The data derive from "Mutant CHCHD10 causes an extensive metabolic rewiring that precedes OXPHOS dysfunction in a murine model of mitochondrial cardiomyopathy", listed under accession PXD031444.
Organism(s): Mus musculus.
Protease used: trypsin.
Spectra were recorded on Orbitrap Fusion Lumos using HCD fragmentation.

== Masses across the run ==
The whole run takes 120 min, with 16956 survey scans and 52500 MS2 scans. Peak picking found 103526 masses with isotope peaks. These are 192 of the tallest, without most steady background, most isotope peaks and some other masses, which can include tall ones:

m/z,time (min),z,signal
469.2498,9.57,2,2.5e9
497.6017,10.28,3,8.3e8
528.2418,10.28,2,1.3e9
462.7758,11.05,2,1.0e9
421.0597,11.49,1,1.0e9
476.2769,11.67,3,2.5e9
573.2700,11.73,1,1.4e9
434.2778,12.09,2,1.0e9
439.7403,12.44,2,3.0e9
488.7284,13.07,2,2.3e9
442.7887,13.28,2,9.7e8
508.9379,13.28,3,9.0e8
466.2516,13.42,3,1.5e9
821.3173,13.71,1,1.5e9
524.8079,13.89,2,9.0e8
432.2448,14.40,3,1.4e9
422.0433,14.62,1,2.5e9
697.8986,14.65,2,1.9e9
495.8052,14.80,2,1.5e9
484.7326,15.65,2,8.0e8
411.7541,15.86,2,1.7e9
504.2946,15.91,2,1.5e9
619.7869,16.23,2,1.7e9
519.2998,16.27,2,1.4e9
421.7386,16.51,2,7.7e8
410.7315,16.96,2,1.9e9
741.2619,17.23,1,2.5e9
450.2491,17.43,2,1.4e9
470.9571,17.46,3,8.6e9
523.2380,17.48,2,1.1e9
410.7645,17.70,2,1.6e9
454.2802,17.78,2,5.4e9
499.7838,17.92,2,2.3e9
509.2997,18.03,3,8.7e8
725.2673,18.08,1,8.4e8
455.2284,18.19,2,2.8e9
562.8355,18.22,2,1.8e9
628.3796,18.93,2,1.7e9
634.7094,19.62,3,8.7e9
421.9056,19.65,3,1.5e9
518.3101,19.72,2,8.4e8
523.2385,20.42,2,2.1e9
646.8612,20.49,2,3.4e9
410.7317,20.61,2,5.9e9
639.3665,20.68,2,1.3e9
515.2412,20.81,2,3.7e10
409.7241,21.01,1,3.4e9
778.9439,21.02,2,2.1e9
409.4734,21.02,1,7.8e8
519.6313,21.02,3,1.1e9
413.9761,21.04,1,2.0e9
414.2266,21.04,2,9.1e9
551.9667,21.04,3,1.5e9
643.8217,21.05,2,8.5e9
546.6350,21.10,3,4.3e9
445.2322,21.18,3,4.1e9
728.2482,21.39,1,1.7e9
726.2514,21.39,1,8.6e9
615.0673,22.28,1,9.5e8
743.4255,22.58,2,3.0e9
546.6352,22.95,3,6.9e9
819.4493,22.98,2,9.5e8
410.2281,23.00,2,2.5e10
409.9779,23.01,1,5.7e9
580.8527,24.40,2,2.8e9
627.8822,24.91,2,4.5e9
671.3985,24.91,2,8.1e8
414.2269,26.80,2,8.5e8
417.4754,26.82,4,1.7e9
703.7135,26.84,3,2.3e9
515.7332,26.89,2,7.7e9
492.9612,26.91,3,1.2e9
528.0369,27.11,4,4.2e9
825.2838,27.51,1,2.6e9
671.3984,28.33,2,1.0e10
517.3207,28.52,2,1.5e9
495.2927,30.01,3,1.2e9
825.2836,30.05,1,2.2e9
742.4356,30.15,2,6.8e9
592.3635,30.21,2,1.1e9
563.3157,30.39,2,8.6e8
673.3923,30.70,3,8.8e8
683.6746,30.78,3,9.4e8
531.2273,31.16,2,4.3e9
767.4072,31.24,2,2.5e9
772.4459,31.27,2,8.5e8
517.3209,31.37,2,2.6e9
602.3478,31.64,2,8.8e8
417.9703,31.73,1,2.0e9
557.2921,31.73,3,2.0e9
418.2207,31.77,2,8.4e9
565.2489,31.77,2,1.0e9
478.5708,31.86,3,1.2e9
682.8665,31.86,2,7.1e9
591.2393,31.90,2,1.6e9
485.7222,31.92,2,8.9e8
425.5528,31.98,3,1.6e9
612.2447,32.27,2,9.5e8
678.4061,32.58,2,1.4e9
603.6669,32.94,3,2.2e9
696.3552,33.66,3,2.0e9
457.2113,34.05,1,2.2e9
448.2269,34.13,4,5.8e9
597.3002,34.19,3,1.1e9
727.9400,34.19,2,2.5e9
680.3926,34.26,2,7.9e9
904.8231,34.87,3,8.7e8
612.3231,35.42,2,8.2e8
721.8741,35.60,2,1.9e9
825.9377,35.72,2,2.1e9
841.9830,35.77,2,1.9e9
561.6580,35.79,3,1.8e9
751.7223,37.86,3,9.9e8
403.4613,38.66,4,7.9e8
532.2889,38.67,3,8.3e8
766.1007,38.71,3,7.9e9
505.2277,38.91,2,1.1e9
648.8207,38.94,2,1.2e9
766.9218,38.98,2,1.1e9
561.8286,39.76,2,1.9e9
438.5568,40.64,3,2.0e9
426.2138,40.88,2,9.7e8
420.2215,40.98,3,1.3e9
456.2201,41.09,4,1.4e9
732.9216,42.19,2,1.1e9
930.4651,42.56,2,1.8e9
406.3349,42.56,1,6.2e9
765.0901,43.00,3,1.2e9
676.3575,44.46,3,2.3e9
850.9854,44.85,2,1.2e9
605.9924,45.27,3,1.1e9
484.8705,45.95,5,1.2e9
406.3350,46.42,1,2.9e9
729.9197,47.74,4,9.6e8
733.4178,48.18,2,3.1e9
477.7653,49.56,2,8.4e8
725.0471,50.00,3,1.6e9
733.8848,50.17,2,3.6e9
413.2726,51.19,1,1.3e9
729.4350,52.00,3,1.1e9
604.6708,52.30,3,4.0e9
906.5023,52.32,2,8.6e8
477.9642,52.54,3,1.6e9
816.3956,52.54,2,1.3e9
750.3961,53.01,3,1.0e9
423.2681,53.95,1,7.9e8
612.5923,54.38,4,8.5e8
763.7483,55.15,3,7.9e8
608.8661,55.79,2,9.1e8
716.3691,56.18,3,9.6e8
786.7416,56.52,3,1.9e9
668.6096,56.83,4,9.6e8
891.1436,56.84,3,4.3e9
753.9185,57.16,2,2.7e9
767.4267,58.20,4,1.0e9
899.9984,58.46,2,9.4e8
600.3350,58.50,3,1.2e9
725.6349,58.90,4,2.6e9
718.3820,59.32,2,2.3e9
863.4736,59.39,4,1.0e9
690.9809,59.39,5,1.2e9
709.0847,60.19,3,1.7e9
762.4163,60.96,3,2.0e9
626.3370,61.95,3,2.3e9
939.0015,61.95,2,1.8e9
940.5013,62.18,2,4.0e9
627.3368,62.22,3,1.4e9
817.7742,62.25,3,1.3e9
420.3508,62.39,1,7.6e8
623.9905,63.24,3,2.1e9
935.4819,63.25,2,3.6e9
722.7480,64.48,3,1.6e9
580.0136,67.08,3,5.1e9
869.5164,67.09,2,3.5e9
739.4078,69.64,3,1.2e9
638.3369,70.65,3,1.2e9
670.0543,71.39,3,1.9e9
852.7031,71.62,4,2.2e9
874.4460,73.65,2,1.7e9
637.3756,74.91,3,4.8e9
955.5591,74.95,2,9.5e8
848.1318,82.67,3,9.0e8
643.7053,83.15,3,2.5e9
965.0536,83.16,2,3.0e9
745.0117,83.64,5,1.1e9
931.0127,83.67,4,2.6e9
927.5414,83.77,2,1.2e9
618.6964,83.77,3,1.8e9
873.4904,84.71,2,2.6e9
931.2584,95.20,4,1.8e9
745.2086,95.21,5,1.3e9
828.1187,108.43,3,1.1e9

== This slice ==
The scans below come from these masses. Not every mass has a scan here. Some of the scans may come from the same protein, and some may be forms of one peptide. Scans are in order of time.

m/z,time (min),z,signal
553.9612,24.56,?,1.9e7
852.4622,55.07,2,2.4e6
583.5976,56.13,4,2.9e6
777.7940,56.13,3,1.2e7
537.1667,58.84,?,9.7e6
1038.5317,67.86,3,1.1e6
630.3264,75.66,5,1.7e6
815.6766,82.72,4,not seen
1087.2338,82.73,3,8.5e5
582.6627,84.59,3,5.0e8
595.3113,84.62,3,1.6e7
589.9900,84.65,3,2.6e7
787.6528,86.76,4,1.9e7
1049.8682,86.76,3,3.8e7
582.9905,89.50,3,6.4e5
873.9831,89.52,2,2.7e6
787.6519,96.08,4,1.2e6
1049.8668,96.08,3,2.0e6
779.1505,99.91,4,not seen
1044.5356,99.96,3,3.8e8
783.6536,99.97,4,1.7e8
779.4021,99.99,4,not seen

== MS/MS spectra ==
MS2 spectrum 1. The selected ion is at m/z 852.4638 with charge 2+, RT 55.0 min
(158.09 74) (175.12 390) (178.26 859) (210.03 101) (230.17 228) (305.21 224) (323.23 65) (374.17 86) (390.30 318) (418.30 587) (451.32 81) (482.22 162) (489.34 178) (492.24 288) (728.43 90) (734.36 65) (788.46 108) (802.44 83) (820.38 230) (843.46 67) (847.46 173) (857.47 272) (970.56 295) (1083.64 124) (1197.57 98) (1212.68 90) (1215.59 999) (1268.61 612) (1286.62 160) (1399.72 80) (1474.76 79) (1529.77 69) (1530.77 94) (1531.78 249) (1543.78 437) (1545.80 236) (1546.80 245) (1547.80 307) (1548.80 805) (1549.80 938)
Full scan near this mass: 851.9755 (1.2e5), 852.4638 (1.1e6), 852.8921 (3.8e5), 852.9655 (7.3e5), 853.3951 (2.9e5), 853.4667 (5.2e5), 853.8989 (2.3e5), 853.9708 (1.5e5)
Assignments:
175.12 y1 +R
492.24 y4 +TSE
734.36 y6 +IE
847.46 y7 +L
1215.59 y10 +E[-18.0106]QE
1286.62 y11 +A
418.30 b1 +[+304.2071]-L
489.34 b2 +A
728.43 b4 +E[-18.0106]Q
857.47 b5 +E
970.56 b6 +L
1083.64 b7 +I
1212.68 b8 +E
158.09 y1-NH3
374.17 y3-NH3
1197.57 y10-H2O
1268.61 y11-H2O
390.30 a1
843.46 p-H2O++
482.22 E[-18.0106]QEL internal
305.21 whole tag
Peptide: [+304.2071]-LAE[-18.0106]QELIETSER
Certainty: 0.85
Alternatives: none close

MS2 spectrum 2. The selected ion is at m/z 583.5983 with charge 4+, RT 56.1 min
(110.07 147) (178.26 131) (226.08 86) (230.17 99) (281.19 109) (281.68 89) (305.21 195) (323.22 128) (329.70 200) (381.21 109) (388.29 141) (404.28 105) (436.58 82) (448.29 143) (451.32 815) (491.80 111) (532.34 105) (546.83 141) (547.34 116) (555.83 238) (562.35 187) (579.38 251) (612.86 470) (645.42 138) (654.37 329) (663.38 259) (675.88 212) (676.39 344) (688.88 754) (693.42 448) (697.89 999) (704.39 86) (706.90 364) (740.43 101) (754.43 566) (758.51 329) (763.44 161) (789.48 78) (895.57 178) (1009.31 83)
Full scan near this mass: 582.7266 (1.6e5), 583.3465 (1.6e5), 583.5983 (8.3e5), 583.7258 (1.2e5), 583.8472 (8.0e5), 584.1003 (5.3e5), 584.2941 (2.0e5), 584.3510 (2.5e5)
Assignments:
451.32 y1 +K[+304.2071]
579.38 y2 +Q
693.42 y3 +N
404.28 b1 +[+304.2071]-V
532.34 b2 +Q
645.42 b3 +L
758.51 b4 +L
895.57 b5 +H
448.29 b5++
491.80 b6++ +S
555.83 b7++ +Q
612.86 b8++ +N
663.38 b9++ +T
706.90 b10++ +S
763.44 b11++ +L
562.35 y2-NH3
281.68 y2-NH3++
676.39 y3-NH3
789.48 y4-NH3
546.83 b7-H2O++
654.37 b9-H2O++
697.89 b10-H2O++
754.43 b11-H2O++
110.07 imm. H
305.21 whole tag
Peptide: [+304.2071]-VQLLHSQNTSLINQK[+304.2071]
Certainty: 0.99
Alternatives: none close

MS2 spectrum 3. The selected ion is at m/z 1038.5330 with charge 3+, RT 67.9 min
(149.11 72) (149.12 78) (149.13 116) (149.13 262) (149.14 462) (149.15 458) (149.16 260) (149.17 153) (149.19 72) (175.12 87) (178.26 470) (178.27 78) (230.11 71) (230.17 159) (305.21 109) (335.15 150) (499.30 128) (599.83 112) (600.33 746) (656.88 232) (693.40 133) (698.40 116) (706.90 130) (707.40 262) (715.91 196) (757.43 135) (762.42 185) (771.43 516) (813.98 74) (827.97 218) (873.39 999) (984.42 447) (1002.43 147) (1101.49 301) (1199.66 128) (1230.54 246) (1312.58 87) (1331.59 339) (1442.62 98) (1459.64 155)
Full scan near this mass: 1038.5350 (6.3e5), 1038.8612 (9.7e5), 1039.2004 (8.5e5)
Assignments:
175.12 y1 +R
335.15 y2 +C[+57.0215]
873.39 y7
1002.43 y8 +E
1101.49 y9 +V
1230.54 y10 +E
1331.59 y11 +T
1459.64 y12 +Q
499.30 b3++ +[+304.2071]-K[+304.2071]ME
1199.66 b5 +SD
600.33 b5++
656.88 b6++ +L
707.40 b7++ +T
771.43 b8++ +Q
827.97 b9++ +L
984.42 y8-H2O
1442.62 y12-NH3
698.40 b7-H2O++
762.42 b8-H2O++
230.11 TQ internal
305.21 whole tag
Peptide: [+304.2071]-K[+304.2071]MESDLTQLQTEVEE[-18.0106]AVQEC[+57.0215]R
Certainty: 0.40
Alternatives: [+304.2071]-K[+304.2071]MESDLTQLQTEVEEAVQE[-18.0106]C[+57.0215]R - 0.40; [+304.2071]-K[+304.2071]MESDLTQLQTEVE[-18.0106]EAVQEC[+57.0215]R - 0.05
These differ only in where the modification sits.

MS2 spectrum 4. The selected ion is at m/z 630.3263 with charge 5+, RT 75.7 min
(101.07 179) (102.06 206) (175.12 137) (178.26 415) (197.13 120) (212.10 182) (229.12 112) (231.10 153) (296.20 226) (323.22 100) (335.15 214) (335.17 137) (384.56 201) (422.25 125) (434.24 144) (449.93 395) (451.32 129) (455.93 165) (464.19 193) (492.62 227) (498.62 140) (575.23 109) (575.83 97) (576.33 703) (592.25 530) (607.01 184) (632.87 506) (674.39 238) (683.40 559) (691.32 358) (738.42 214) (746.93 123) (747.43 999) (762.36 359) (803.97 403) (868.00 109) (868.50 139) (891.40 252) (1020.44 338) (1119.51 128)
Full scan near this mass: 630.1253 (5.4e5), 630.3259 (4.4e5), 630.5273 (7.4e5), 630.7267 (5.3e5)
Assignments:
175.12 y1 +R
335.15 y2 +C[+57.0215]
464.19 y3 +E
592.25 y4 +Q
691.32 y5 +V
762.36 y6 +A
891.40 y7 +E
1020.44 y8 +E
1119.51 y9 +V
575.23 y4-NH3
101.07 imm. Q
102.06 imm. E
Peptide: [+304.2071]-K[+304.2071]M[+15.9949]ESDLTQLQTEVEEAVQEC[+57.0215]R
Certainty: 0.90
Alternatives: none close

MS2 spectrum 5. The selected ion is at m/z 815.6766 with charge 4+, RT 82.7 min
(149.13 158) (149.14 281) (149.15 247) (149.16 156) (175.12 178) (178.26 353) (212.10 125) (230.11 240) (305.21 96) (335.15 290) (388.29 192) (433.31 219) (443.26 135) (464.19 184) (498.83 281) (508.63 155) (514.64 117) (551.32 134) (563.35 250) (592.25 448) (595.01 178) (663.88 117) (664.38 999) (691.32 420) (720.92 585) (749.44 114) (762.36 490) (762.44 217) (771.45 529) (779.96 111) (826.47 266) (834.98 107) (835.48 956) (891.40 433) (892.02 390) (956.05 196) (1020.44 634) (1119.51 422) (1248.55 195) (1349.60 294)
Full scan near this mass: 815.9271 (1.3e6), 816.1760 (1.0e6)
Relative to scan 4, the neutral mass is about 112.08 Da heavier. The peaks in common include scan 4's y2, y3, y4, y5, y6, y7, y8 and y9.
Assignments:
175.12 y1 +R
335.15 y2 +C[+57.0215]
464.19 y3 +E
592.25 y4 +Q
691.32 y5 +V
762.36 y6 +A
891.40 y7 +E
1020.44 y8 +E
1119.51 y9 +V
1248.55 y10 +E
1349.60 y11 +T
433.31 b1 +[+304.2071]-K
498.83 b3++ +K[+304.2071]M
563.35 b4++ +E
664.38 b6++ +SD
443.26 b6+++
720.92 b7++ +L
771.45 b8++ +T
514.64 b8+++
835.48 b9++ +Q
892.02 b10++ +L
595.01 b10+++
956.05 b11++ +Q
762.44 b8-H2O++
826.47 b9-H2O++
212.10 TQ-H2O internal
230.11 TQ internal
305.21 whole tag
Peptide: [+304.2071]-KK[+304.2071]MESDLTQLQTEVEEAVQEC[+57.0215]R
Certainty: 0.80
Alternatives: K[+304.2071]K[+304.2071]MESDLTQLQTEVEEAVQEC[+57.0215]R - 0.20
These differ only in where the modification sits.

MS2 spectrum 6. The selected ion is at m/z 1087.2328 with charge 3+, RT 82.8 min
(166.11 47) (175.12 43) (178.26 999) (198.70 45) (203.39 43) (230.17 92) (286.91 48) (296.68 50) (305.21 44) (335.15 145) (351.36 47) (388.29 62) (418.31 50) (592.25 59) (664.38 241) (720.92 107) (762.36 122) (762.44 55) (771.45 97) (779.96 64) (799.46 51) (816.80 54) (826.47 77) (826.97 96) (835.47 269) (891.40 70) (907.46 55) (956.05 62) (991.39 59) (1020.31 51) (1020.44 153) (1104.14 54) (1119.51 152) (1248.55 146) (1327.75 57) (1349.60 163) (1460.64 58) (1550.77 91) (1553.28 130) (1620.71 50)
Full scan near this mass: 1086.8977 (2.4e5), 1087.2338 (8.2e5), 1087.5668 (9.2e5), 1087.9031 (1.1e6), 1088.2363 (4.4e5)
Relative to scan 4, the neutral mass is about 112.08 Da heavier. Recurring here: that scan's y1, y2, y4, y6, y7, y8 and y9.
Assignments:
175.12 y1 +R
335.15 y2 +C[+57.0215]
592.25 y4 +QE
762.36 y6 +AV
891.40 y7 +E
1020.44 y8 +E
1119.51 y9 +V
1248.55 y10 +E
1349.60 y11 +T
1327.75 b6
664.38 b6++
720.92 b7++ +L
771.45 b8++ +T
835.47 b9++ +Q
956.05 b11++ +LQ
1460.64 y12-NH3
762.44 b8-H2O++
826.47 b9-H2O++
305.21 whole tag
826.97 b9-H2O++ isotope
Peptide: K[+304.2071]K[+304.2071]MESDLTQLQTEVEEAVQEC[+57.0215]R
Certainty: 0.70
Alternatives: [+304.2071]-KK[+304.2071]MESDLTQLQTEVEEAVQEC[+57.0215]R - 0.30
These differ only in where the modification sits.

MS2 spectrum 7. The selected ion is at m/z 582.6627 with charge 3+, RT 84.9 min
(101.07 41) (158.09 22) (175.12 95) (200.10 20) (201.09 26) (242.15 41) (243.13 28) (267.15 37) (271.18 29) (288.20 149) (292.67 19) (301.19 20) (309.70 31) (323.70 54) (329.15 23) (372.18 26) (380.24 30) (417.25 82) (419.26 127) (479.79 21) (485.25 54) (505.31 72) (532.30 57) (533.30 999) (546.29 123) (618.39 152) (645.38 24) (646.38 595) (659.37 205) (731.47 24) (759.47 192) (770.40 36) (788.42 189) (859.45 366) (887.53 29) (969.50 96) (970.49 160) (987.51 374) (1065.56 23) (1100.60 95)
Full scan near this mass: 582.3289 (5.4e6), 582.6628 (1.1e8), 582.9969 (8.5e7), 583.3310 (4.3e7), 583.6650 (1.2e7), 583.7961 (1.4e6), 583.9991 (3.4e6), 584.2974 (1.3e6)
Assignments:
175.12 y1 +R
288.20 y2 +L
417.25 y3 +E
546.29 y4 +E
659.37 y5 +L
788.42 y6 +E
859.45 y7 +A
987.51 y8 +Q
1100.60 y9 +L
419.26 b1 +[+304.2071]-N
533.30 b2 +N
646.38 b3 +L
759.47 b4 +L
887.53 b5 +Q
158.09 y1-NH3
271.18 y2-NH3
770.40 y6-H2O
969.50 y8-H2O
970.49 y8-NH3
485.25 y8-H2O++
505.31 a2
618.39 a3
731.47 a4
200.10 QA internal
201.09 AE internal
242.15 LQ internal
243.13 EL internal
329.15 QAE internal
372.18 ELE internal
101.07 imm. Q
Peptide: [+304.2071]-NNLLQAELEELR
Certainty: 0.99
Alternatives: none close

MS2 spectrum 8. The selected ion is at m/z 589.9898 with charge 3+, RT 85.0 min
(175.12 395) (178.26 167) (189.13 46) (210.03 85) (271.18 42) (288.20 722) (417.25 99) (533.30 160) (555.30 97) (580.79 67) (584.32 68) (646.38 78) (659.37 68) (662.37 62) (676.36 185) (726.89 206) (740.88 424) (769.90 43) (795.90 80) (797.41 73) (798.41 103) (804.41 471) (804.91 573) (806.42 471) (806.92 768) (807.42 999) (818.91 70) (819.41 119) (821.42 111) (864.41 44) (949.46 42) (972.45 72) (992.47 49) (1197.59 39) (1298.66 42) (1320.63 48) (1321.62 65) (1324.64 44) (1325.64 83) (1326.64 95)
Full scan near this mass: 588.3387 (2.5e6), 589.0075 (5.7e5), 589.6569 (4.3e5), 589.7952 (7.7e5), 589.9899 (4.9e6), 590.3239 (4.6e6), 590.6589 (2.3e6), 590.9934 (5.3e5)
Against scan 7, this peptide measures about 21.98 Da heavier. Shared peaks include scan 7's b2, b3, y1, y2, y3 and y5.
Assignments:
175.12 y1 +R
288.20 y2 +L
417.25 y3 +E
659.37 y5 +LE
533.30 b2 +[+304.2071]-NN
646.38 b3 +L
271.18 y2-NH3
864.41 y7-NH3
992.47 y8-NH3
584.32 p-NH3+++
Peptide: [+304.2071]-NNLLQAELEELR and a sodium ion in place of a proton (+21.982 Da), position not fixed by the fragments
Certainty: 0.90
Alternatives: none close

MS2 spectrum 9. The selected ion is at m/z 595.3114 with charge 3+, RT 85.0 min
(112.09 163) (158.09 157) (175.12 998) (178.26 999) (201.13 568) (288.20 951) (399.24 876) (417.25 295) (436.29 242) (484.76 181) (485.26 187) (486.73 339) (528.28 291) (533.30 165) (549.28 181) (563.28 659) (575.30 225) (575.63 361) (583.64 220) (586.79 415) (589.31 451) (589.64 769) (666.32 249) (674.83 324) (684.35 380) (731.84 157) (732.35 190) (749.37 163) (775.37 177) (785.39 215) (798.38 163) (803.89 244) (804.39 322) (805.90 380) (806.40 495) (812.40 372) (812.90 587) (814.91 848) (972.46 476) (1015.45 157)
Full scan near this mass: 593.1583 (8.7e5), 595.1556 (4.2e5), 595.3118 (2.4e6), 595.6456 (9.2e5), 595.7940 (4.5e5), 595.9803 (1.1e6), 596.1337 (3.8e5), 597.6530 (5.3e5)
Assignments:
175.12 y1 +R
288.20 y2 +L
417.25 y3 +E
533.30 b2 +[+304.2071]-NN
158.09 y1-NH3
399.24 y3-H2O
528.28 y4-H2O
674.83 y11-NH3++
589.31 p-H2O+++
589.64 p-NH3+++
485.26 LEEL internal
112.09 imm. R-NH3
Peptide: [+304.2071]-NNLLQAELEELR and a calcium ion in place of two protons (+37.947 Da), position not fixed by the fragments
Certainty: 0.40
Alternatives: none close

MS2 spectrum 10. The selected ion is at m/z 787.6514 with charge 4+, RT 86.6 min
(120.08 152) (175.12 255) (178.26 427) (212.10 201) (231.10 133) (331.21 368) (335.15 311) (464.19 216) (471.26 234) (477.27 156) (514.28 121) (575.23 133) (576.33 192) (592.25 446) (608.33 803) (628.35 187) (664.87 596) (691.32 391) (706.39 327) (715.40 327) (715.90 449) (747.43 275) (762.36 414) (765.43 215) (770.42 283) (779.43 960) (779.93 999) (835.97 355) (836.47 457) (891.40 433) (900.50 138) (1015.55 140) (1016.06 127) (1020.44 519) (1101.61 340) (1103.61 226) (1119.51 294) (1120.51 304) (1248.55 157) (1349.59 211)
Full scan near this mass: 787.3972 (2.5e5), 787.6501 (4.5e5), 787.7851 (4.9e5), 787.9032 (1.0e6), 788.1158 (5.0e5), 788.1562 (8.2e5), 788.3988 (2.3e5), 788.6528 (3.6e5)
The same neutral mass as scan 4, in a different charge state, but 11 min later. Shared peaks include scan 4's y2, y3, y4, y5, y6, y7, y8 and y9.
Assignments:
175.12 y1 +R
335.15 y2 +C[+57.0215]
464.19 y3 +E
592.25 y4 +Q
691.32 y5 +V
762.36 y6 +A
891.40 y7 +E
1020.44 y8 +E
1119.51 y9 +V
1248.55 y10 +E
1349.59 y11 +T
608.33 b5++
664.87 b6++ +L
715.40 b7++ +T
779.43 b8++ +Q
835.97 b9++ +L
575.23 y4-NH3
706.39 b7-H2O++
770.42 b8-H2O++
231.10 TE internal
715.90 b7++ isotope
779.93 b8++ isotope
836.47 b9++ isotope
1120.51 y9 isotope
Peptide: [+304.2071]-K[+304.2071]M[+15.9949]ESDLTQLQTEVEEAVQEC[+57.0215]R
Certainty: 0.99
Alternatives: none close

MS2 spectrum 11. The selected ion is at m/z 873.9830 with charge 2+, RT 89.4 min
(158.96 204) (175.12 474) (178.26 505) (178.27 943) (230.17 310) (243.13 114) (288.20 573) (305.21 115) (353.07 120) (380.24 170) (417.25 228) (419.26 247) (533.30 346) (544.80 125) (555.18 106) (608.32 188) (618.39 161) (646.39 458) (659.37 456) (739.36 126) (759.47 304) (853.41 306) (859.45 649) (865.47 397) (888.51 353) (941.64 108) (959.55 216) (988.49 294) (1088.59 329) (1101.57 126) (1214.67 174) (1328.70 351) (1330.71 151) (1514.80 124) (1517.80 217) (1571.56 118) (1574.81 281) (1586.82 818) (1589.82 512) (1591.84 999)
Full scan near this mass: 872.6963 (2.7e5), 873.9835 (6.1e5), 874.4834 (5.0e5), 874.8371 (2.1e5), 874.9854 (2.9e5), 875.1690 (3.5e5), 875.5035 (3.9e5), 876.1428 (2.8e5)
Relative to scan 7, this peptide measures about 0.99 Da heavier. Recurring here: that scan's b2, b3, b4, y1, y2, y3, y5 and y7. Moved by the same mass: that scan's b5 to 888.51, y8 to 988.49, y9 to 1101.57.
Assignments:
175.12 y1 +R
288.20 y2 +L
417.25 y3 +E
659.37 y5 +LE
859.45 y7 +AE
988.49 y8 +Q[+0.9840]
1101.57 y9 +L
1214.67 y10 +L
1328.70 y11 +N
419.26 b1 +[+304.2071]-N
533.30 b2 +N
646.39 b3 +L
759.47 b4 +L
888.51 b5 +Q[+0.9840]
959.55 b6 +A
1088.59 b7 +E
1330.71 b9 +LE
618.39 a3
865.47 p-NH3++
243.13 LQ[+0.9840] internal
305.21 whole tag
Peptide: [+304.2071]-NNLLQ[+0.9840]AELEELR
Certainty: 0.99
Alternatives: none close

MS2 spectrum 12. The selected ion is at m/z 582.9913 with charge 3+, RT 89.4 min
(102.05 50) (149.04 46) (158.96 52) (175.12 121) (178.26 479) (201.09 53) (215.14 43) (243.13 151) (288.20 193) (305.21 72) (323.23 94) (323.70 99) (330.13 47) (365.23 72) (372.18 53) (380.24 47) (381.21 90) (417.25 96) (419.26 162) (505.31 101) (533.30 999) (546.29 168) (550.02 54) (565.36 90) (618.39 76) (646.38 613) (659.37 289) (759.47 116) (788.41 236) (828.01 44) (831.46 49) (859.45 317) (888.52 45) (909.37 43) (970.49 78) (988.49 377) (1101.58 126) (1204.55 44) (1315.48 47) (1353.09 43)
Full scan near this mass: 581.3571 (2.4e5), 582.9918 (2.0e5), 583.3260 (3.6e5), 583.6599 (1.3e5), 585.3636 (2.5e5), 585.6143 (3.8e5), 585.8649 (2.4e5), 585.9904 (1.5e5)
The same neutral mass as scan 11, in a different charge state and at about the same time. The peaks in common include that scan's b5, y1, y2, y3, y5, y7, y8 and y9.
Assignments:
175.12 y1 +R
288.20 y2 +L
417.25 y3 +E
546.29 y4 +E
659.37 y5 +L
788.41 y6 +E
859.45 y7 +A
988.49 y8 +Q[+0.9840]
1101.58 y9 +L
419.26 b1 +[+304.2071]-N
533.30 b2 +N
646.38 b3 +L
759.47 b4 +L
888.52 b5 +Q[+0.9840]
970.49 y8-H2O
505.31 a2
618.39 a3
201.09 Q[+0.9840]A internal
215.14 LQ[+0.9840]-CO internal
243.13 LQ[+0.9840] internal
330.13 Q[+0.9840]AE internal
372.18 ELE internal
102.05 imm. E
305.21 whole tag
Peptide: [+304.2071]-NNLLQ[+0.9840]AELEELR
Certainty: 0.99
Alternatives: none close

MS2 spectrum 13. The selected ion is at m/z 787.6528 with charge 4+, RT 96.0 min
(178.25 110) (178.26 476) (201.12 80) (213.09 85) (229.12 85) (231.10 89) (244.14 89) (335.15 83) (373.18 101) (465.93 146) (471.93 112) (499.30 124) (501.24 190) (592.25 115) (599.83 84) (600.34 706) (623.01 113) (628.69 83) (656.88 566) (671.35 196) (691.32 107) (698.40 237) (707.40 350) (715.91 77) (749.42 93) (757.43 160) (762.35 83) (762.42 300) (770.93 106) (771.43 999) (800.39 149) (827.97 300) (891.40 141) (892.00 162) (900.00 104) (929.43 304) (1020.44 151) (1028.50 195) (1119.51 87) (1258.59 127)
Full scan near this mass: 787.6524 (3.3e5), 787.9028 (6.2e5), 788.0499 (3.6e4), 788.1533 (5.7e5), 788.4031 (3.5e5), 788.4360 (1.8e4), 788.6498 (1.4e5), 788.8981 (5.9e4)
Same precursor as scan 10, but 9 min later. Shared peaks include that scan's y2, y4, y5, y6, y7, y8 and y9.
Assignments:
335.15 y2 +C[+57.0215]R
592.25 y4 +QE
691.32 y5 +V
762.35 y6 +A
891.40 y7 +E
1020.44 y8 +E
1119.51 y9 +V
900.00 b10++
Peptide: [+304.2071]-K[+304.2071]M[+15.9949]ESDLTQLQTEVEEAVQEC[+57.0215]R
Certainty: 0.90
Alternatives: none close

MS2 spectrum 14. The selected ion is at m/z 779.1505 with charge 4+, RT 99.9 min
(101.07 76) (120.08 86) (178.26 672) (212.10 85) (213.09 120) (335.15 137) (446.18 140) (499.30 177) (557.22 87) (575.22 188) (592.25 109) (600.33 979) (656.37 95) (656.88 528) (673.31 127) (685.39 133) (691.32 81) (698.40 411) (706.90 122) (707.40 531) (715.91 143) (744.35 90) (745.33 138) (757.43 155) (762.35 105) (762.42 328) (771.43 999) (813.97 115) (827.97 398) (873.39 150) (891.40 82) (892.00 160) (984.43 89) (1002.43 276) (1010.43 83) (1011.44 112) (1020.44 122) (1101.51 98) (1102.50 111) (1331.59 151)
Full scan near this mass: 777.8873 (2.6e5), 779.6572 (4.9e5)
Assignments: no assignments
Peptide: no confident match

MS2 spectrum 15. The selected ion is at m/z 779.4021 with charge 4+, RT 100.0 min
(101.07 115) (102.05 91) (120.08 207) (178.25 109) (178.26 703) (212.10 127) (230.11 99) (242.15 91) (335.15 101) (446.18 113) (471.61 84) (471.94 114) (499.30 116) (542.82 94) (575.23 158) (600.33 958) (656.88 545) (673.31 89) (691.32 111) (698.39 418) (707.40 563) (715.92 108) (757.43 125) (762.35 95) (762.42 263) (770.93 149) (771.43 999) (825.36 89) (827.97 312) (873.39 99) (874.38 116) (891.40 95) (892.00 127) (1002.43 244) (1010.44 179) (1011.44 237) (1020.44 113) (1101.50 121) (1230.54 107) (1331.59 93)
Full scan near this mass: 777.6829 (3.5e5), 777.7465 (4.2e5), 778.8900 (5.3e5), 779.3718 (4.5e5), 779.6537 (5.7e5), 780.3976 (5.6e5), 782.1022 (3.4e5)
Assignments: no assignments
Peptide: unknown

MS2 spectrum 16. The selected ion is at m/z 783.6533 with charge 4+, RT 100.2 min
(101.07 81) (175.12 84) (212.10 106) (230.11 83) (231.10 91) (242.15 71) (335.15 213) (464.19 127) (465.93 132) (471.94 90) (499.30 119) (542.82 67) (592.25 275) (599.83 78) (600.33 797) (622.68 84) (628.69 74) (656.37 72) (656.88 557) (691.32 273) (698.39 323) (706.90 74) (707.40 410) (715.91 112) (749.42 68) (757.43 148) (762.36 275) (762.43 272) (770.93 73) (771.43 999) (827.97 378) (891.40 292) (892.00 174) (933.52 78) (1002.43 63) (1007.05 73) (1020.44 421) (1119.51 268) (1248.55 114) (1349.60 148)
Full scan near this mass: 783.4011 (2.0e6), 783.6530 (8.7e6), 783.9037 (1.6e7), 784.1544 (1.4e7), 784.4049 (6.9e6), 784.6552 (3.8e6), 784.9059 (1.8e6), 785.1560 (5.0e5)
Compared with scan 10, this peptide measures about 15.99 Da lighter. The peaks in common include that scan's y4, y5, y6, y7, y8, y9, y10 and y11. Moved by the same mass, divided by the ion's charge: that scan's b5++ to 600.33, b6++ to 656.88, b7++ to 707.40, b8++ to 771.43, b9++ to 827.97.
Assignments:
175.12 y1 +R
335.15 y2 +C[+57.0215]
464.19 y3 +E
592.25 y4 +Q
691.32 y5 +V
762.36 y6 +A
891.40 y7 +E
1020.44 y8 +E
1119.51 y9 +V
1248.55 y10 +E
1349.60 y11 +T
499.30 b3++ +[+304.2071]-K[+304.2071]ME
542.82 b4++ +S
600.33 b5++ +D
656.88 b6++ +L
707.40 b7++ +T
771.43 b8++ +Q
827.97 b9++ +L
892.00 b10++ +Q
1007.05 b12++ +TE
1002.43 y8-H2O
698.39 b7-H2O++
762.43 b8-H2O++
933.52 b11-H2O++
212.10 TQ-H2O internal
230.11 TQ internal
231.10 TE internal
242.15 QL internal
101.07 imm. Q
Peptide: [+304.2071]-K[+304.2071]MESDLTQLQTEVEEAVQEC[+57.0215]R
Certainty: 0.99
Alternatives: none close

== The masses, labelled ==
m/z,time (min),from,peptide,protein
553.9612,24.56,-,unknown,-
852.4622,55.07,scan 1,[+304.2071]-LAE[-18.0106]QELIETSER,Myh6 (or a close relative)
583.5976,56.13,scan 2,[+304.2071]-VQLLHSQNTSLINQK[+304.2071],Myh6 (or a close relative)
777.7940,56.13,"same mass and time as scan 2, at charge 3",[+304.2071]-VQLLHSQNTSLINQK[+304.2071],Myh6 (or a close relative)
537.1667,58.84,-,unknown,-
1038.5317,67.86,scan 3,[+304.2071]-K[+304.2071]MESDLTQLQTEVEE[-18.0106]AVQEC[+57.0215]R (site uncertain),Myh6
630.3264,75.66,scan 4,[+304.2071]-K[+304.2071]M[+15.9949]ESDLTQLQTEVEEAVQEC[+57.0215]R,Myh6
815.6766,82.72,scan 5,[+304.2071]-KK[+304.2071]MESDLTQLQTEVEEAVQEC[+57.0215]R (site uncertain),Myh6
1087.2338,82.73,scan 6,K[+304.2071]K[+304.2071]MESDLTQLQTEVEEAVQEC[+57.0215]R (site uncertain),Myh6
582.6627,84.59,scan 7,[+304.2071]-NNLLQAELEELR,Myh6 (or a close relative)
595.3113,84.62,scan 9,[+304.2071]-NNLLQAELEELR with a calcium ion in place of two protons (+37.947 Da) (unlocalised) (only a guess),"Myh6 (or a close relative), if the peptide is right"
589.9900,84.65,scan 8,[+304.2071]-NNLLQAELEELR with a sodium ion in place of a proton (+21.982 Da); the site is not settled,Myh6 (or a close relative)
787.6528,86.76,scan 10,[+304.2071]-K[+304.2071]M[+15.9949]ESDLTQLQTEVEEAVQEC[+57.0215]R,Myh6
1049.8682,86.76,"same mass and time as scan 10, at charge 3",[+304.2071]-K[+304.2071]M[+15.9949]ESDLTQLQTEVEEAVQEC[+57.0215]R,Myh6
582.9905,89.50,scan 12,[+304.2071]-NNLLQ[+0.9840]AELEELR,Myh6 (or a close relative)
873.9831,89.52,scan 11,[+304.2071]-NNLLQ[+0.9840]AELEELR,Myh6 (or a close relative)
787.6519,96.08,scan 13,[+304.2071]-K[+304.2071]M[+15.9949]ESDLTQLQTEVEEAVQEC[+57.0215]R,Myh6
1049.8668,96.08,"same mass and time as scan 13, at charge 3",[+304.2071]-K[+304.2071]M[+15.9949]ESDLTQLQTEVEEAVQEC[+57.0215]R,Myh6
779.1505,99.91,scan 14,unknown,-
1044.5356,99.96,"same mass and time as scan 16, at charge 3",[+304.2071]-K[+304.2071]MESDLTQLQTEVEEAVQEC[+57.0215]R,Myh6
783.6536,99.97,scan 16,[+304.2071]-K[+304.2071]MESDLTQLQTEVEEAVQEC[+57.0215]R,Myh6
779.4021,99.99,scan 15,unknown,-

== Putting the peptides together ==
- Scans 1, 2, 3, 4, 5, 6, 7, 8, 10, 11, 12, 13 and 16: 5 peptides of Myosin-6 (Myh6, Q02566). These scans cover residues 1680-1691 and 1703-1751 of its 1938 residues. 3 of the peptides could also come from a close relative. Scan 9 may belong here too.